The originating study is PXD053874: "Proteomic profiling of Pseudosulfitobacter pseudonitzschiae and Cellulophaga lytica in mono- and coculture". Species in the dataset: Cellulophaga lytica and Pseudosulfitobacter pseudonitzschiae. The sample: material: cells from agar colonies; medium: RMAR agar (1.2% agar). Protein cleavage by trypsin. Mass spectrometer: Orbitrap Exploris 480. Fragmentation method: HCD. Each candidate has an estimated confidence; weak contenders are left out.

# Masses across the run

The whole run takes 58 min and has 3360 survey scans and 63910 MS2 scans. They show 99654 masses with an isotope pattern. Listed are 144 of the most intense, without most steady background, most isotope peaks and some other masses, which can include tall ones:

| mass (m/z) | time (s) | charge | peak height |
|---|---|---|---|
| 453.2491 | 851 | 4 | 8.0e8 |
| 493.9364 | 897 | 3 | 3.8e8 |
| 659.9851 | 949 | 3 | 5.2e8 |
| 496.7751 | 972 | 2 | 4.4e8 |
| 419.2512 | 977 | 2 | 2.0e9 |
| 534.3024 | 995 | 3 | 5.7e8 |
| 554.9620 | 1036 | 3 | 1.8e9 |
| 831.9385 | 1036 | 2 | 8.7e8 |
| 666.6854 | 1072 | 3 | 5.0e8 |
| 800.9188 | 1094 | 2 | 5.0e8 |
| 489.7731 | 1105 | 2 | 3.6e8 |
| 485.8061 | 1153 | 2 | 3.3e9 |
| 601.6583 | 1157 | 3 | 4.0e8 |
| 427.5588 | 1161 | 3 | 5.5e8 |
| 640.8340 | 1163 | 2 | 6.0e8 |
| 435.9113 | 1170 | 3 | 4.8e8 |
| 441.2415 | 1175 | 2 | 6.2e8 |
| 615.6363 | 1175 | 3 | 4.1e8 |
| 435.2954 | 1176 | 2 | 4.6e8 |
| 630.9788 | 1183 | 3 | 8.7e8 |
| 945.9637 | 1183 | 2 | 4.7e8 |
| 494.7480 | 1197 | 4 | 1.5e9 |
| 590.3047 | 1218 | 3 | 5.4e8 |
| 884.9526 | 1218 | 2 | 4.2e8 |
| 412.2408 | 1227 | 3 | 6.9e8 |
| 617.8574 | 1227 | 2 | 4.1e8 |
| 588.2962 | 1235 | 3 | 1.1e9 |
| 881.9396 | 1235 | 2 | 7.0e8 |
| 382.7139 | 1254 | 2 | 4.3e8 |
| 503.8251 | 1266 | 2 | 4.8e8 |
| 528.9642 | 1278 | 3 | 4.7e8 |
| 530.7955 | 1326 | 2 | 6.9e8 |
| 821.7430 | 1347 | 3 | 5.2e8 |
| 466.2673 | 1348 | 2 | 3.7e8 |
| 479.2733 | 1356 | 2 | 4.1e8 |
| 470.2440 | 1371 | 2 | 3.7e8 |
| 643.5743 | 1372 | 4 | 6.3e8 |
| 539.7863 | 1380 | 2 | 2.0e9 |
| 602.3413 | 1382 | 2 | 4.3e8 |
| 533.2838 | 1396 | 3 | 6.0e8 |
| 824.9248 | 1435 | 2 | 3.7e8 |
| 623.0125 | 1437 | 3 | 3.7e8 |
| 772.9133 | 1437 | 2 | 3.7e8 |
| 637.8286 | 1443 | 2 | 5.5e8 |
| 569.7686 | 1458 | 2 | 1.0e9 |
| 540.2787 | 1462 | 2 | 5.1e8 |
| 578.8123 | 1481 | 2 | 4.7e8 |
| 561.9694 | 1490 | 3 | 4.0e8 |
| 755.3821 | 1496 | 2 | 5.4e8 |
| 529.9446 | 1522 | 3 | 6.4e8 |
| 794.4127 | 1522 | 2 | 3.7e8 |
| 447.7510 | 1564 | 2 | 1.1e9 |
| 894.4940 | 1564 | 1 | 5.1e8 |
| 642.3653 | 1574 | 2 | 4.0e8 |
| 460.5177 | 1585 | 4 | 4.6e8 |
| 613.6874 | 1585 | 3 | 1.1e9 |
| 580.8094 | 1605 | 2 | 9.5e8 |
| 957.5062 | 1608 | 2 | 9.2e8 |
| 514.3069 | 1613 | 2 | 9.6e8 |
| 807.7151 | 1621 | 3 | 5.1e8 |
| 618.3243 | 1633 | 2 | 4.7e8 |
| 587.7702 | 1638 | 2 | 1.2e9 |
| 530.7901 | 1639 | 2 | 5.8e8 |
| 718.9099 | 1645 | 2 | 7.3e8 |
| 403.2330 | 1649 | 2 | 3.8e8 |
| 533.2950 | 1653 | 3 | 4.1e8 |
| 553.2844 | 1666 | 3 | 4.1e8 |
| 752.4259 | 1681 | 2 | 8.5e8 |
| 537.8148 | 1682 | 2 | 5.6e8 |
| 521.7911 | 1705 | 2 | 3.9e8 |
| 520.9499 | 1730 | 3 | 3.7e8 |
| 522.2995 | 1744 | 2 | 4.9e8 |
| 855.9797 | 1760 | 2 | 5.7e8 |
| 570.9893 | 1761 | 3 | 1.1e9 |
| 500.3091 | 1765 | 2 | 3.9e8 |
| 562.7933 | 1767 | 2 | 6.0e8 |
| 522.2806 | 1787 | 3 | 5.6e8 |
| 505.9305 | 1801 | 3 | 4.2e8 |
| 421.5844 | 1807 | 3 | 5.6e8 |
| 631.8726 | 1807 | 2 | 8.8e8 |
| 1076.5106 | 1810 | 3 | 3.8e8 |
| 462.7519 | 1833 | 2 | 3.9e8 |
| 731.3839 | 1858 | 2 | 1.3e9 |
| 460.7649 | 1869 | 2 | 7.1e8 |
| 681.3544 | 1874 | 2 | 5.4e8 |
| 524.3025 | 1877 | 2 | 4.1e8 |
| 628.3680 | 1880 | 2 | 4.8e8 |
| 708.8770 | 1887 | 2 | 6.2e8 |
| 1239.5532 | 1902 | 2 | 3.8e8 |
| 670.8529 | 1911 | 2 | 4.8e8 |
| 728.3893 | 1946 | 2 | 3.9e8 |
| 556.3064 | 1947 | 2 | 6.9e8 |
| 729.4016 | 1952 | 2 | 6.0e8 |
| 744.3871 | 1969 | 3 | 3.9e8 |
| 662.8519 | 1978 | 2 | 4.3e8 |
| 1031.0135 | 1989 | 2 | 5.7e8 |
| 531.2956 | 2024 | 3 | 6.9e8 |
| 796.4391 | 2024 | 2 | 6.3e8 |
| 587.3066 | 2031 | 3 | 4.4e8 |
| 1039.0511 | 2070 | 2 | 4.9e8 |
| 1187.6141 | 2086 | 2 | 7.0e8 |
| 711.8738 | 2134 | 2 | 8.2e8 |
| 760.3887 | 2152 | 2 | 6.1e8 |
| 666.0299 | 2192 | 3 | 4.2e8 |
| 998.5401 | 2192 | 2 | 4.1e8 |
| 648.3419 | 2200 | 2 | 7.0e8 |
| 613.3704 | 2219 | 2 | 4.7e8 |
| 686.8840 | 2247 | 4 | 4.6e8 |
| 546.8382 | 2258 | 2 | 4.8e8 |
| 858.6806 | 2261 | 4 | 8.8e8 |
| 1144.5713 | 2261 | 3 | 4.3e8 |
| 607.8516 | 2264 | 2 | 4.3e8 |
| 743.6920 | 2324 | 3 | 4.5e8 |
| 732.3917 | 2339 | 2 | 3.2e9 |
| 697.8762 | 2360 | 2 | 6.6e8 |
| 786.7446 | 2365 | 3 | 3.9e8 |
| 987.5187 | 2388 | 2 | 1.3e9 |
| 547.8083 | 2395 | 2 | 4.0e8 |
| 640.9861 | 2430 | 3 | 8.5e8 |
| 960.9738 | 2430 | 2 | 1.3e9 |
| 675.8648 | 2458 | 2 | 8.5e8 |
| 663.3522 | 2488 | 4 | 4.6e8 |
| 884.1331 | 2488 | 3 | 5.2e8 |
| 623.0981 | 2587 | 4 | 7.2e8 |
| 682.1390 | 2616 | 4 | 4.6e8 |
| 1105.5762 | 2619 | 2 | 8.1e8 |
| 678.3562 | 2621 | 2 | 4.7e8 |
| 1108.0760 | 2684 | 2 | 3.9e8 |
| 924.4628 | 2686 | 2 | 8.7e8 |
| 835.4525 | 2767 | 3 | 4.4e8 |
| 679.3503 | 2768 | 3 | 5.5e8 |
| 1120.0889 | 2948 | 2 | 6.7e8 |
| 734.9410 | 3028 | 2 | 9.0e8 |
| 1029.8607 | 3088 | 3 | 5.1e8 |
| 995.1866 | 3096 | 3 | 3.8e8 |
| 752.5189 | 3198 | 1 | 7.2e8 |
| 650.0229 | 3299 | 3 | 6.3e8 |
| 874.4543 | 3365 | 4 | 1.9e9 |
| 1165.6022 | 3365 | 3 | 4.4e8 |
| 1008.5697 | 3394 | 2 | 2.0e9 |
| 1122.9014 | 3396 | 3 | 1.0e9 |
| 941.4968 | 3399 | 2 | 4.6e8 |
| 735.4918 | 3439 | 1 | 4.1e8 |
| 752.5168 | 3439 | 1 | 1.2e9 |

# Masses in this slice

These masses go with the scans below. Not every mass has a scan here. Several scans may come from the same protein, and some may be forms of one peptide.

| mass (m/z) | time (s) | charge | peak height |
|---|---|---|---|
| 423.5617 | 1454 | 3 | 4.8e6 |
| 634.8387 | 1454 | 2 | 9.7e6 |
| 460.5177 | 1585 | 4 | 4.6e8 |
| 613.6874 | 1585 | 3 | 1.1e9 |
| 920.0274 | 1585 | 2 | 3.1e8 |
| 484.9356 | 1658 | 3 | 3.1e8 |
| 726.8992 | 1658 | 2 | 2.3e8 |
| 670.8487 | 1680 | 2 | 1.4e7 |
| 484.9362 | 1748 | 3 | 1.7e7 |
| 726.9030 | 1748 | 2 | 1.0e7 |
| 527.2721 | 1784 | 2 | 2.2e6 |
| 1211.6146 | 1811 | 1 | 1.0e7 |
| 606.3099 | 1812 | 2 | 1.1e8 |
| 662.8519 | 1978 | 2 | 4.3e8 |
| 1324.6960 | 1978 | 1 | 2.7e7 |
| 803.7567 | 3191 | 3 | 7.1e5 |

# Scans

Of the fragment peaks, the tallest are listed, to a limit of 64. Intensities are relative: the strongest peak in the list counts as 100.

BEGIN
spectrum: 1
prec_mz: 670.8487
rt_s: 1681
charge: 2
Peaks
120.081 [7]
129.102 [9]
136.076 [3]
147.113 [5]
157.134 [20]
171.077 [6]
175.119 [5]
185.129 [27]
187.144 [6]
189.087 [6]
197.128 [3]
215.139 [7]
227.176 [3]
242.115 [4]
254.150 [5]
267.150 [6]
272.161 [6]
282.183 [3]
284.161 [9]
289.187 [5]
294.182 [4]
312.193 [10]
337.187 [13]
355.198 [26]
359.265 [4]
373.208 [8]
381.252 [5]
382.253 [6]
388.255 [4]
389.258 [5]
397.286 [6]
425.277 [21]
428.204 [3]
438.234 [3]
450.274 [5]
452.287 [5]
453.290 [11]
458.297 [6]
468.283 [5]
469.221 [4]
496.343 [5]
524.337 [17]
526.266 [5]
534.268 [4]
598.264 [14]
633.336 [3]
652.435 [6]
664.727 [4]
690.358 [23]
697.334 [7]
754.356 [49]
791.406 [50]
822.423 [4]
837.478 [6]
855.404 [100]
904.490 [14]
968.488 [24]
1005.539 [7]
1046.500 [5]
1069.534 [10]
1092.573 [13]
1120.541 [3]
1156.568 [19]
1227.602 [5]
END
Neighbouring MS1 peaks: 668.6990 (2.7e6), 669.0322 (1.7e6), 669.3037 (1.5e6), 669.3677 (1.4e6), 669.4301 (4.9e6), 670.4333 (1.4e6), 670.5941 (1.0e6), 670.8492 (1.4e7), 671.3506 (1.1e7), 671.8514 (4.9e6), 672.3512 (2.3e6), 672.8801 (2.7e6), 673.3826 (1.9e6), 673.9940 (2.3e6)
Assignment: LASTITGVEM[+15.9949]FR
Confidence: almost certain
Alternatives: none found
Source protein: Elongation factor Tu (tuf, F0RA37)
Identified fragments:
- immonium F, 120.08
- a2, 157.13
- internal ST-H2O, 171.08
- y1, 175.12
- b2, 185.13
- internal TI-CO, 187.14
- internal ST, 189.09
- internal TI-H2O, 197.13
- internal TI, 215.14
- b3-H2O, 254.15
- b3, 272.16
- b4-H2O, 355.20
- b4, 373.21
- y7++, 428.20
- b5-H2O, 468.28
- y3, 469.22
- y9-H2O++, 526.27
- y4-CH4SO, 534.27
- y4, 598.26
- y5-CH4SO, 633.34
- y6-CH4SO, 690.36
- y5, 697.33
- y6, 754.36
- y7-CH4SO, 791.41
- y7, 855.40
- y8-CH4SO, 904.49
- y8, 968.49
- y9-CH4SO, 1005.54
- y9, 1069.53
- y10-CH4SO, 1092.57
- y10, 1156.57
- y11, 1227.60

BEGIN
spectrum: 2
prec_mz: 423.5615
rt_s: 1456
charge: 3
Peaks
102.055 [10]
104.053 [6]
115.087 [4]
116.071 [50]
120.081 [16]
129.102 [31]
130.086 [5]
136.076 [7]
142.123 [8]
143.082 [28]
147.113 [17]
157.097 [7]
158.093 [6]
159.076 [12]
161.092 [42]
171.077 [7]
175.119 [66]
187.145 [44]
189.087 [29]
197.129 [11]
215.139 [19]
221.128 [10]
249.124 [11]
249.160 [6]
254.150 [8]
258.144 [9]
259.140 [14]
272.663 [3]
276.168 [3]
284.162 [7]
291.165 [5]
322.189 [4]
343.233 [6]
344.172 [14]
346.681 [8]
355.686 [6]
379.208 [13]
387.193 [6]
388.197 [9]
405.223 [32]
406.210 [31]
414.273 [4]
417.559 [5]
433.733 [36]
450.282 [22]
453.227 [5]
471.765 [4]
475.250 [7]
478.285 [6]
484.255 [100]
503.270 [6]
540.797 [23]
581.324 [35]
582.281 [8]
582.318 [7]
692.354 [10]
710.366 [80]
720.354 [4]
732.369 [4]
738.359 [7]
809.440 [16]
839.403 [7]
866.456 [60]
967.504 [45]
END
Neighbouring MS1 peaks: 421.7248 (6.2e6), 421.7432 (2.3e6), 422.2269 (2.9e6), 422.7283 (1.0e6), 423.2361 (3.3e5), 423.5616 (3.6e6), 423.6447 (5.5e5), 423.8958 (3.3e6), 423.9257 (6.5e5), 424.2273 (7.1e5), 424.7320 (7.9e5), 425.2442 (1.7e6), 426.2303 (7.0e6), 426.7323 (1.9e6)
Assignment: STITGVEMFRK
Confidence: almost certain
Alternatives: none found
Source protein: Elongation factor Tu (tuf, F0RA37)
Identified fragments:
- immonium E, 102.06
- immonium M, 104.05
- immonium F, 120.08
- y1-H2O, 129.10
- y1-NH3, 130.09
- y1, 147.11
- internal GV, 157.10
- internal TG, 159.08
- a2, 161.09
- b2-H2O, 171.08
- internal TI-CO, 187.15
- b2, 189.09
- internal TI-H2O, 197.13
- internal TI, 215.14
- internal TGV, 258.14
- b3-H2O, 284.16
- y4++, 291.17
- y5-H2O++, 346.68
- y5++, 355.69
- y6++, 405.22
- precursor-H2O+++, 417.56
- y7++, 433.73
- y3, 450.28
- y8-H2O++, 475.25
- y8++, 484.26
- y9++, 540.80
- y4, 581.32
- y10-H2O++, 582.32
- y5-H2O, 692.35
- y5, 710.37
- y6, 809.44
- y7, 866.46
- y8, 967.50

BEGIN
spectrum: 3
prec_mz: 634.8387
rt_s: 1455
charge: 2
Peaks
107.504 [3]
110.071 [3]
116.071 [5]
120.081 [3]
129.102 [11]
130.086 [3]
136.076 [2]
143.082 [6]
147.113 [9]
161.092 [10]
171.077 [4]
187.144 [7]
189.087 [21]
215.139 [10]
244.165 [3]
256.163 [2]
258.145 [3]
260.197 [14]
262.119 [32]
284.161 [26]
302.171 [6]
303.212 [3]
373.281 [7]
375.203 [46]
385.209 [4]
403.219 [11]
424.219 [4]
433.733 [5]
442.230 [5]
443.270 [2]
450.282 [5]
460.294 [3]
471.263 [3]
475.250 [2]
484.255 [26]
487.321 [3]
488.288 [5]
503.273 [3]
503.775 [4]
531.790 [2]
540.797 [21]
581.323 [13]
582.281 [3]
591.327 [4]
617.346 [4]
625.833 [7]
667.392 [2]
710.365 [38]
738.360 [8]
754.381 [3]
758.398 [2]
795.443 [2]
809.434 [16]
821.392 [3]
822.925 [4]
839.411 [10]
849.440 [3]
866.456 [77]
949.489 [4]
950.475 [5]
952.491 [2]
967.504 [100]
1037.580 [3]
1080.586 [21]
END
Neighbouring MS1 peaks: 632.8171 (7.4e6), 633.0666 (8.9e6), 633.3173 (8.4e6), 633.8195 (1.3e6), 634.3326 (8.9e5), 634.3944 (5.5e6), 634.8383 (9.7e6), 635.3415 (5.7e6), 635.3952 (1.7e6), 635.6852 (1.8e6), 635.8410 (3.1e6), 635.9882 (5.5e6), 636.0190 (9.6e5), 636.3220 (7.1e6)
The same neutral mass as scan 2, in a different charge state and at about the same time. The peaks in common include that scan's y4, y5, y6, y7, y7++, y8, y8++ and y9++.
Assignment: STITGVEMFRK
Confidence: almost certain
Alternatives: none found
Source protein: Elongation factor Tu (tuf, F0RA37)
Identified fragments:
- immonium F, 120.08
- y1-H2O, 129.10
- y1-NH3, 130.09
- y1, 147.11
- a2, 161.09
- b2-H2O, 171.08
- internal TI-CO, 187.14
- b2, 189.09
- internal TI, 215.14
- internal TGV, 258.15
- b3-H2O, 284.16
- b3, 302.17
- y2, 303.21
- b4-H2O, 385.21
- b4, 403.22
- y7++, 433.73
- b5-H2O, 442.23
- y3, 450.28
- y8-H2O++, 475.25
- y8++, 484.26
- y9-H2O++, 531.79
- y9++, 540.80
- y4, 581.32
- y10++, 591.33
- precursor-H2O++, 625.83
- y5, 710.37
- y6, 809.43
- y7, 866.46
- y8-H2O, 949.49
- y8-NH3, 950.48
- y8, 967.50
- y9, 1080.59

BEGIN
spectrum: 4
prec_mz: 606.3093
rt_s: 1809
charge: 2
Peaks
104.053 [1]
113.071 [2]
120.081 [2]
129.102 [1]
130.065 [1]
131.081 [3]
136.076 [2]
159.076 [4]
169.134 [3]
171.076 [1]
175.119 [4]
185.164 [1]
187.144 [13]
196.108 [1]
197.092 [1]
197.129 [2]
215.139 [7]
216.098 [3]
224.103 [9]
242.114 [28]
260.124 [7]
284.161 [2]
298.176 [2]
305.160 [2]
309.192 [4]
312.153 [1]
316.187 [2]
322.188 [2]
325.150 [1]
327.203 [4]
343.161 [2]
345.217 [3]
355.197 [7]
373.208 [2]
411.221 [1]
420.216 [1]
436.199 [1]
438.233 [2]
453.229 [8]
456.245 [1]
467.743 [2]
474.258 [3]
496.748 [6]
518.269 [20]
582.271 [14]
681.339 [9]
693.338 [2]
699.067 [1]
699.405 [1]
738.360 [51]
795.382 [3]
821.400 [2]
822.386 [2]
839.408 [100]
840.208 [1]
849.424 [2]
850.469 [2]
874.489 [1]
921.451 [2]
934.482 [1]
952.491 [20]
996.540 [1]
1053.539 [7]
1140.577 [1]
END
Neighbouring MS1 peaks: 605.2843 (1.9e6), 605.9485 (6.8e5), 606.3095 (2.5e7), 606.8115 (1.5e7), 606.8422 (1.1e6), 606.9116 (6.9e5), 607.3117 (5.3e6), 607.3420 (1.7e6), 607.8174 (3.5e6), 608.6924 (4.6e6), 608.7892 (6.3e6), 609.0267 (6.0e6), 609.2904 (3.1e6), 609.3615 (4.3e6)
Assignment: ASTITGVEMFR
Confidence: almost certain
Alternatives: none found
Source protein: Elongation factor Tu (tuf, F0RA37)
Identified fragments:
- immonium M, 104.05
- immonium F, 120.08
- a2, 131.08
- b2, 159.08
- y1, 175.12
- internal TI-CO, 187.14
- internal TI-H2O, 197.13
- internal TI, 215.14
- b3-H2O, 242.11
- b3, 260.12
- internal TIT-H2O, 298.18
- y2-NH3, 305.16
- internal TIT, 316.19
- y2, 322.19
- b4-H2O, 355.20
- b4, 373.21
- y3-NH3, 436.20
- y3, 453.23
- b5-H2O, 456.25
- y8-H2O++, 467.74
- b5, 474.26
- y9-H2O++, 518.27
- y4, 582.27
- y5, 681.34
- y6, 738.36
- y7-H2O, 821.40
- y7-NH3, 822.39
- y7, 839.41
- y8-H2O, 934.48
- y8, 952.49
- y9, 1053.54
- y10, 1140.58

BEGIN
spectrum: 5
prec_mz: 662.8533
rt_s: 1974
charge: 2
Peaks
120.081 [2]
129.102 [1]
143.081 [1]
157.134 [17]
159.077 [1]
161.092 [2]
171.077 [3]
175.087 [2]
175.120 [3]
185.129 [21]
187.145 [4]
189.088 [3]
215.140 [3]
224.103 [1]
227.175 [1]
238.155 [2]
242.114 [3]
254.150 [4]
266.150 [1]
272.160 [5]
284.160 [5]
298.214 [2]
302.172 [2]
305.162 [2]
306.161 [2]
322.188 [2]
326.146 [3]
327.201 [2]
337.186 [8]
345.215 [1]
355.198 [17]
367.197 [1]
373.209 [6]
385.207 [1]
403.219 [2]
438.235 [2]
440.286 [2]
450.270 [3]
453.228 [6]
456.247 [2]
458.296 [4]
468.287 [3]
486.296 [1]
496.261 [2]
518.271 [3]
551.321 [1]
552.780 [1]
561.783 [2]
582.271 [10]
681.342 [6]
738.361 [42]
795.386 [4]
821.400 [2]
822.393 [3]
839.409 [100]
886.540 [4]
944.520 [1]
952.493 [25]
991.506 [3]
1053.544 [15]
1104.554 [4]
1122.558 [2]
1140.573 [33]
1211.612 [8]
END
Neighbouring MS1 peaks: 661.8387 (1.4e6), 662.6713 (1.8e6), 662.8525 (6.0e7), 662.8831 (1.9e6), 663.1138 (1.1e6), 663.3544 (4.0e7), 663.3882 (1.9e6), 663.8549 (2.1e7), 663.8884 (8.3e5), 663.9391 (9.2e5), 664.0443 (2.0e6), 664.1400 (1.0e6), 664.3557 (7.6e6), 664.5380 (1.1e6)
Against scan 1, this peptide measures about 15.99 Da lighter. Shared peaks include scan 1's b2, b3, b4 and y1. Moved by the same mass: that scan's y3 to 453.23, y4 to 582.27, y5 to 681.34, y6 to 738.36, y7 to 839.41.
Assignment: LASTITGVEMFR
Confidence: almost certain
Alternatives: none found
Source protein: Elongation factor Tu (tuf, F0RA37)
Identified fragments:
- immonium F, 120.08
- a2, 157.13
- internal AS, 159.08
- internal ST-CO, 161.09
- internal ST-H2O, 171.08
- y1, 175.12
- b2, 185.13
- internal TI-CO, 187.15
- internal ST, 189.09
- internal TI, 215.14
- b3-H2O, 254.15
- b3, 272.16
- internal STI-H2O, 284.16
- internal STI, 302.17
- y2-NH3, 305.16
- y2, 322.19
- a4, 345.22
- b4-H2O, 355.20
- b4, 373.21
- internal STIT, 403.22
- y3, 453.23
- a5, 458.30
- b5-H2O, 468.29
- b5, 486.30
- y9-H2O++, 518.27
- y10-H2O++, 561.78
- y4, 582.27
- y5, 681.34
- y6, 738.36
- y7-H2O, 821.40
- y7, 839.41
- y8, 952.49
- y9, 1053.54
- y10-H2O, 1122.56
- y10, 1140.57
- y11, 1211.61

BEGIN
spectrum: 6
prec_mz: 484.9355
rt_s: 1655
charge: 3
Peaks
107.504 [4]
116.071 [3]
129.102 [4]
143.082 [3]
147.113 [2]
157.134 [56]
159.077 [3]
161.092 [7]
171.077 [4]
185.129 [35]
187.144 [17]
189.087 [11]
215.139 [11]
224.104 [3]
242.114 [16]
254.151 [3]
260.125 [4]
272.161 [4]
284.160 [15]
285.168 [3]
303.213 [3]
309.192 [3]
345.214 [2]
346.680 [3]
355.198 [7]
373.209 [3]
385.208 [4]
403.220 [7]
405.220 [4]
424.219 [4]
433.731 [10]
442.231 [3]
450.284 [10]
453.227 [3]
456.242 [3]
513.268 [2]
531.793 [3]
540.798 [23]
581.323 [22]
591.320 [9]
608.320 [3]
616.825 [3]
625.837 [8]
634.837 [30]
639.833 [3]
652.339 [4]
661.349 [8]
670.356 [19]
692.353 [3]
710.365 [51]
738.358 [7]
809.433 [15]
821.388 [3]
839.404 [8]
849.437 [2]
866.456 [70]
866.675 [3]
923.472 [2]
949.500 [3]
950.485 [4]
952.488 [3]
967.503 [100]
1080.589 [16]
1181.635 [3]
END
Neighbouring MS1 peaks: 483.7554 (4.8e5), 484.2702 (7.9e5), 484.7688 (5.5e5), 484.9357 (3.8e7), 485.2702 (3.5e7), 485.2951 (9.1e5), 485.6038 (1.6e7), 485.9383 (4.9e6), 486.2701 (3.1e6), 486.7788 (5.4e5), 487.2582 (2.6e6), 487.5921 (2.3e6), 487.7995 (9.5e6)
Relative to scan 5, the neutral mass is about 128.09 Da heavier. The peaks in common include that scan's b2, b3 and b4. Moved by the same mass: scan 5's y1 to 303.21 (y2 here), y2 to 450.28 (y3 here), y3 to 581.32 (y4 here), y4 to 710.37 (y5 here), y5 to 809.43 (y6 here).
Assignment: LASTITGVEMFRK
Confidence: almost certain
Alternatives: none found
Source protein: Elongation factor Tu (tuf, F0RA37)
Identified fragments:
- y1-H2O, 129.10
- y1, 147.11
- a2, 157.13
- internal AS, 159.08
- internal ST-CO, 161.09
- internal ST-H2O, 171.08
- b2, 185.13
- internal TI-CO, 187.14
- internal ST, 189.09
- internal TI, 215.14
- internal AST-H2O, 242.11
- b3-H2O, 254.15
- internal AST, 260.13
- b3, 272.16
- y2, 303.21
- a4, 345.21
- y5-H2O++, 346.68
- b4-H2O, 355.20
- b4, 373.21
- internal STIT, 403.22
- y6++, 405.22
- y7++, 433.73
- y3, 450.28
- y9-H2O++, 531.79
- y9++, 540.80
- y4, 581.32
- y10++, 591.32
- y11-H2O++, 625.84
- y11++, 634.84
- y12-H2O++, 661.35
- y12++, 670.36
- y5-H2O, 692.35
- y5, 710.37
- y6, 809.43
- y7-NH3, 849.44
- y7, 866.46
- y8-H2O, 949.50
- y8-NH3, 950.49
- y8, 967.50
- y9, 1080.59
- y10, 1181.64

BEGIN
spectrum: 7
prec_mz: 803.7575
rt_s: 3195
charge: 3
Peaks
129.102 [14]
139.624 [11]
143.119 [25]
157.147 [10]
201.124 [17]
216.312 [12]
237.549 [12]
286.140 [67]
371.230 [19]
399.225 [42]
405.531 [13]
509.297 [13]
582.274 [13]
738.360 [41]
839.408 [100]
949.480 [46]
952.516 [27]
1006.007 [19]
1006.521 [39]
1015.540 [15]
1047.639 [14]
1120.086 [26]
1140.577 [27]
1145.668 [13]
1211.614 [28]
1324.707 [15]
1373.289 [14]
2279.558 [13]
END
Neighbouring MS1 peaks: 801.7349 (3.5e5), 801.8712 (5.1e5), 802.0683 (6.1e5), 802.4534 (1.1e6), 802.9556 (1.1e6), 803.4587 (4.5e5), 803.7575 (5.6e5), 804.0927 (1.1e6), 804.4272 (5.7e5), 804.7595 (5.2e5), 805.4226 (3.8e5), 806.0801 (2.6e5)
Relative to scan 5, this peptide measures about 1084.56 Da heavier. Recurring here: scan 5's y4, y6, y7, y10 and y11.
Assignment: AVDIIGMGAEKLASTITGVEMFR
Confidence: highly likely
Alternatives: none found
Source protein: Elongation factor Tu (tuf, F0RA37)
Identified fragments:
- a2, 143.12
- b3, 286.14
- a4, 371.23
- b4, 399.23
- y4, 582.27
- y6, 738.36
- y7, 839.41
- y18++, 949.48
- y21++, 1120.09
- y10, 1140.58
- y11, 1211.61
- y12, 1324.71

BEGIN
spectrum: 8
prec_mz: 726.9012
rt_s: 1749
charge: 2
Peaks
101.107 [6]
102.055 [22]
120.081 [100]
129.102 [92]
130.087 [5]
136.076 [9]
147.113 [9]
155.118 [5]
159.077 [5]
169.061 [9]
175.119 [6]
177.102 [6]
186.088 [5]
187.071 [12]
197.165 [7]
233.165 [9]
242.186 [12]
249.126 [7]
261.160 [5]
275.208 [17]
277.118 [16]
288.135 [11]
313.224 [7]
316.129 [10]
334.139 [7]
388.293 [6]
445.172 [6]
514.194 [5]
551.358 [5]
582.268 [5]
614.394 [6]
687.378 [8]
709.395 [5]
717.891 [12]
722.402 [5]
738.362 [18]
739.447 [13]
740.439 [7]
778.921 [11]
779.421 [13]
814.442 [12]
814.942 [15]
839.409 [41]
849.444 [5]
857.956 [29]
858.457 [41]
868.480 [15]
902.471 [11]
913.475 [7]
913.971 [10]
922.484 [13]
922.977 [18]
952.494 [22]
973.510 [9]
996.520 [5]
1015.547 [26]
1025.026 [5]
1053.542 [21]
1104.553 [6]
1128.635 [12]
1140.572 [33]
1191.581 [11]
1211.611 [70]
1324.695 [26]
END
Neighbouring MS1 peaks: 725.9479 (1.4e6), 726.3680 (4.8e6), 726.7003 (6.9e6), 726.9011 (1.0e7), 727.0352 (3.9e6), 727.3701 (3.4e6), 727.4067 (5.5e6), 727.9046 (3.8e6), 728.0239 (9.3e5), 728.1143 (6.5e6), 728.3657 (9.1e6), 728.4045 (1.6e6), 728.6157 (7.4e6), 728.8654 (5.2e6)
Relative to scan 5, the neutral mass is about 128.10 Da heavier. Shared peaks include that scan's y1, y4, y6, y7, y8, y9, y10 and y11. Moved by the same mass: scan 5's b2 to 313.22 (b3 here), b5 to 614.39 (b6 here).
Assignment: KLASTITGVEMFR
Confidence: almost certain
Alternatives: none found
Source protein: Elongation factor Tu (tuf, F0RA37)
Identified fragments:
- a1, 101.11
- immonium E, 102.06
- immonium F, 120.08
- y1, 175.12
- b2, 242.19
- b3, 313.22
- y4, 582.27
- b6, 614.39
- precursor-H2O++, 717.89
- y6, 738.36
- y7, 839.41
- y8, 952.49
- y9, 1053.54
- y10, 1140.57
- y11, 1211.61
- y12, 1324.70

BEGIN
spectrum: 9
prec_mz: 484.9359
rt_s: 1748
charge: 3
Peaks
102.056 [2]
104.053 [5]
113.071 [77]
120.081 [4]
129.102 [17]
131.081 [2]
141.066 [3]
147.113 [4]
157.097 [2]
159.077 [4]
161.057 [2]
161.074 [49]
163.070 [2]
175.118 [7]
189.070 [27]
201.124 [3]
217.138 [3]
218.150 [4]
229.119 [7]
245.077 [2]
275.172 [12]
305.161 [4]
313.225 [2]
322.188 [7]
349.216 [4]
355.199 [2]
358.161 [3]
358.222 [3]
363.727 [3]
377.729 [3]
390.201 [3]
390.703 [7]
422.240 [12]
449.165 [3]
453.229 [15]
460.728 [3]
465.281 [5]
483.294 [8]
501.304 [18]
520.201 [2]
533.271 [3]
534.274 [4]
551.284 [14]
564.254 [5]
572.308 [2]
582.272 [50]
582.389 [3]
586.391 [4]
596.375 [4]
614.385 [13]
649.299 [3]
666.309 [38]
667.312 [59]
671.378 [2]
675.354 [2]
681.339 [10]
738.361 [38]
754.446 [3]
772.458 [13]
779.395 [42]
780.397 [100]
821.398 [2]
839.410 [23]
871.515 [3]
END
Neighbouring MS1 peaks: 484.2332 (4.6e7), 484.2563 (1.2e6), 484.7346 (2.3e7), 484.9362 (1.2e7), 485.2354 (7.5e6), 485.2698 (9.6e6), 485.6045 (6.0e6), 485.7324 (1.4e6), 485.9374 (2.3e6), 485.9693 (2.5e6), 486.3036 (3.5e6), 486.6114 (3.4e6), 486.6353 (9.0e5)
Same neutral mass as scan 8, in a different charge state and at about the same time. Shared peaks include that scan's b3, b6, y1, y4, y6 and y7.
Assignment: KLASTITGVEMFR
Confidence: almost certain
Alternatives: none found
Source protein: Elongation factor Tu (tuf, F0RA37)
Identified fragments:
- immonium E, 102.06
- immonium M, 104.05
- immonium F, 120.08
- y1, 175.12
- y2-NH3, 305.16
- b3, 313.23
- y2, 322.19
- b7-H2O++, 349.22
- b7++, 358.22
- b8-H2O++, 377.73
- y3, 453.23
- b5-H2O, 483.29
- b5, 501.30
- y4, 582.27
- a6, 586.39
- b6-H2O, 596.38
- b6, 614.39
- y5, 681.34
- y6, 738.36
- b8-H2O, 754.45
- b8, 772.46
- y7-H2O, 821.40
- y7, 839.41

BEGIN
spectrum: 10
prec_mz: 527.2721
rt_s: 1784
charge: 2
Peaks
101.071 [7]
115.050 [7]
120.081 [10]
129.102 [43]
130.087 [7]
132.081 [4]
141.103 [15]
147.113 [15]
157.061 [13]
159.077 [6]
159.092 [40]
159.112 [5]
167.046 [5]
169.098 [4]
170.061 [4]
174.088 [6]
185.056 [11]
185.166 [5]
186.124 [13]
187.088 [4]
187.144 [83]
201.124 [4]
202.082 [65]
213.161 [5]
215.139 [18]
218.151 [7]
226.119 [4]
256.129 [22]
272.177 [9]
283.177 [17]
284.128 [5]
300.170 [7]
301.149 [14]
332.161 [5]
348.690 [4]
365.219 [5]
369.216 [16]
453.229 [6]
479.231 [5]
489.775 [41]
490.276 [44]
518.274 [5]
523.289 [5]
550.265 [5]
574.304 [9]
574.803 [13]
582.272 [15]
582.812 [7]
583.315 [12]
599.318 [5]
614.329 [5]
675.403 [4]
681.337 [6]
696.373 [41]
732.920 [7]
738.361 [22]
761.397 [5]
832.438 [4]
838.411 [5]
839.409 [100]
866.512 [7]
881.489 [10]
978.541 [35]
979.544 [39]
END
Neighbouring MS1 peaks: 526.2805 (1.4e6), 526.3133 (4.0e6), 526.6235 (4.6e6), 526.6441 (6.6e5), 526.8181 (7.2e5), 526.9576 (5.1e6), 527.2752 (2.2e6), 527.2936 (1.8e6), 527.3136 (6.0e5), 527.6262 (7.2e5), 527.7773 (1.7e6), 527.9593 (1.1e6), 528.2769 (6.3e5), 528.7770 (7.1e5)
Relative to scan 4, the neutral mass is about 158.07 Da lighter. Shared peaks include that scan's y3, y4, y5, y6 and y7. Shifted by that mass: that scan's b4 to 215.14 (b2 here).
Assignment: TITGVEMFR
Confidence: highly likely
Alternatives: none found
Source protein: Elongation factor Tu (tuf, F0RA37)
Identified fragments:
- immonium F, 120.08
- a2, 187.14
- b2, 215.14
- y3, 453.23
- precursor-H2O++, 518.27
- y4, 582.27
- b6-H2O, 583.32
- y5, 681.34
- y6, 738.36
- y7, 839.41

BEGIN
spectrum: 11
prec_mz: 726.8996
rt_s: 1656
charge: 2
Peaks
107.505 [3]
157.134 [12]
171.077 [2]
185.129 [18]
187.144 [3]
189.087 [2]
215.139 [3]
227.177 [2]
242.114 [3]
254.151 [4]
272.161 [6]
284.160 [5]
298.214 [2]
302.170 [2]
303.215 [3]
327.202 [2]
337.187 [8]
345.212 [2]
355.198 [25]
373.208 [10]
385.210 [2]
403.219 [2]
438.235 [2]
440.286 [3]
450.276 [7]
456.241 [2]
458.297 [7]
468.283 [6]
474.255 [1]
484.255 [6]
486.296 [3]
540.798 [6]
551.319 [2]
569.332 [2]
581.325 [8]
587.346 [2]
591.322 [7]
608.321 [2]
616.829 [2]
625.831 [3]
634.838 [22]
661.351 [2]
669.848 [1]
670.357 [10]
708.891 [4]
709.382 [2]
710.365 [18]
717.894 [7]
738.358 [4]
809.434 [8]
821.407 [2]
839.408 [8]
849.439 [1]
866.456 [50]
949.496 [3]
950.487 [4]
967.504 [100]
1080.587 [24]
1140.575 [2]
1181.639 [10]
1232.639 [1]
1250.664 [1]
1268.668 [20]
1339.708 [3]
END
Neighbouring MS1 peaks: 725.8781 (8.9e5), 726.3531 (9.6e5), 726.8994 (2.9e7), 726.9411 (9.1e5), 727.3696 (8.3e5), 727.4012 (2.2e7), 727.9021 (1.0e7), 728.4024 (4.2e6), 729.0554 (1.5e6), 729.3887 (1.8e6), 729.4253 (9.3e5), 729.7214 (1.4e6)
Same neutral mass as scan 6, in a different charge state and at about the same time. Shared peaks include that scan's y7, y8, y9, y9++, y10, y10++, y11++ and y12++.
Assignment: LASTITGVEMFRK
Confidence: almost certain
Alternatives: none found
Source protein: Elongation factor Tu (tuf, F0RA37)
Identified fragments:
- a2, 157.13
- internal ST-H2O, 171.08
- b2, 185.13
- internal TI-CO, 187.14
- internal ST, 189.09
- internal TI, 215.14
- b3-H2O, 254.15
- b3, 272.16
- internal STI-H2O, 284.16
- internal STI, 302.17
- y2, 303.22
- a4, 345.21
- b4-H2O, 355.20
- b4, 373.21
- internal STIT, 403.22
- a5, 458.30
- b5-H2O, 468.28
- y8++, 484.26
- b5, 486.30
- y9++, 540.80
- b6-H2O, 569.33
- y4, 581.33
- b6, 587.35
- y10++, 591.32
- y11-H2O++, 625.83
- y11++, 634.84
- y12-H2O++, 661.35
- y12++, 670.36
- y5, 710.37
- precursor-H2O++, 717.89
- y6, 809.43
- y7, 866.46
- y8-H2O, 949.50
- y8, 967.50
- y9, 1080.59
- y10, 1181.64
- y11-H2O, 1250.66
- y11, 1268.67
- y12, 1339.71

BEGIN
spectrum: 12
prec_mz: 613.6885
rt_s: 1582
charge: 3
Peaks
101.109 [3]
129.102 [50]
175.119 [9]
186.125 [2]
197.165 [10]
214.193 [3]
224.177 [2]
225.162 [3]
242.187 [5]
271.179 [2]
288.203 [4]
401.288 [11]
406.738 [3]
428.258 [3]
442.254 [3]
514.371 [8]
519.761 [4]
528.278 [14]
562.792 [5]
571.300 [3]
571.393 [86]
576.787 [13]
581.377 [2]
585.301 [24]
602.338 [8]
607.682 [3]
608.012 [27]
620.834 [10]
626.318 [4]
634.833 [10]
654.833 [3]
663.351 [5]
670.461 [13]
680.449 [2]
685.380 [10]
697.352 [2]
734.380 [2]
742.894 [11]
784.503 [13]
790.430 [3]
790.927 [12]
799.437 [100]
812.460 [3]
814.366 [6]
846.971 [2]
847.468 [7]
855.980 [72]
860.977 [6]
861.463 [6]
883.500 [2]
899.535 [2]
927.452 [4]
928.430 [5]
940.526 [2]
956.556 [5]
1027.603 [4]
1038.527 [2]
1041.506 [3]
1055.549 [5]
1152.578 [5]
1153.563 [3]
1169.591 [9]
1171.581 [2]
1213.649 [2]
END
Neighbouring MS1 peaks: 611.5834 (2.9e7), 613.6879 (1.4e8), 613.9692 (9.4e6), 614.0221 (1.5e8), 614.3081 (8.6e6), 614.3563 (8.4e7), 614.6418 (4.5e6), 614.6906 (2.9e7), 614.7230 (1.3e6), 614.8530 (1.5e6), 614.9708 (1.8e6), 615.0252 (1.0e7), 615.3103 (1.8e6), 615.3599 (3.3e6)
Assignment: KILDRGEAGDNVGILLR
Confidence: almost certain
Alternatives: none found
Source protein: Elongation factor Tu (tuf, F0RA37)
Identified fragments:
- a1, 101.11
- y1, 175.12
- a2, 214.19
- b2-H2O, 224.18
- b2-NH3, 225.16
- b2, 242.19
- y2-NH3, 271.18
- y2, 288.20
- y3, 401.29
- b7++, 406.74
- b8++, 442.25
- y4, 514.37
- b10-NH3++, 519.76
- b10++, 528.28
- y5, 571.39
- b11-NH3++, 576.79
- b11++, 585.30
- precursor-H2O+++, 607.68
- precursor-NH3+++, 608.01
- b12-NH3++, 626.32
- b12++, 634.83
- b13-NH3++, 654.83
- b13++, 663.35
- y6, 670.46
- y13++, 685.38
- y14-NH3++, 734.38
- y14++, 742.89
- y7, 784.50
- y15-H2O++, 790.43
- y15-NH3++, 790.93
- y15++, 799.44
- b7, 812.46
- y16-H2O++, 846.97
- y16-NH3++, 847.47
- y16++, 855.98
- b8, 883.50
- y8, 899.54
- b9, 940.53
- y9, 956.56
- b10-NH3, 1038.53
- b10, 1055.55
- b11, 1169.59
- y12, 1213.65

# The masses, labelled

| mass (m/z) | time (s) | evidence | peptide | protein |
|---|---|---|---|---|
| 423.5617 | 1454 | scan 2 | STITGVEMFRK | tuf |
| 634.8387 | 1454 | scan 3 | STITGVEMFRK | tuf |
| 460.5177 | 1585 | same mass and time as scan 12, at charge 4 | KILDRGEAGDNVGILLR | tuf |
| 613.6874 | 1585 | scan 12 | KILDRGEAGDNVGILLR | tuf |
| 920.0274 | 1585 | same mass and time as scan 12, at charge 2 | KILDRGEAGDNVGILLR | tuf |
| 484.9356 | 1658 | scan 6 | LASTITGVEMFRK | tuf |
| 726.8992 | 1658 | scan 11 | LASTITGVEMFRK | tuf |
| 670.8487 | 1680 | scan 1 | LASTITGVEM[+15.9949]FR | tuf |
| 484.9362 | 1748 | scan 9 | KLASTITGVEMFR | tuf |
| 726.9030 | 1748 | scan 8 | KLASTITGVEMFR | tuf |
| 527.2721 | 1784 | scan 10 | TITGVEMFR | tuf |
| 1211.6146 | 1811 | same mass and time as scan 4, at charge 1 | ASTITGVEMFR | tuf |
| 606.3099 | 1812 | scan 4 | ASTITGVEMFR | tuf |
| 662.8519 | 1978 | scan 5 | LASTITGVEMFR | tuf |
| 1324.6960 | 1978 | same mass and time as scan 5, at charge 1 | LASTITGVEMFR | tuf |
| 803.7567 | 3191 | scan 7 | AVDIIGMGAEKLASTITGVEMFR | tuf |

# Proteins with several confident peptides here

- Scans 1, 2, 3, 4, 5, 6, 7, 8, 9, 10, 11 and 12: 8 peptides of Elongation factor Tu (tuf, F0RA37). These scans cover residues 242-281 of its 395 residues.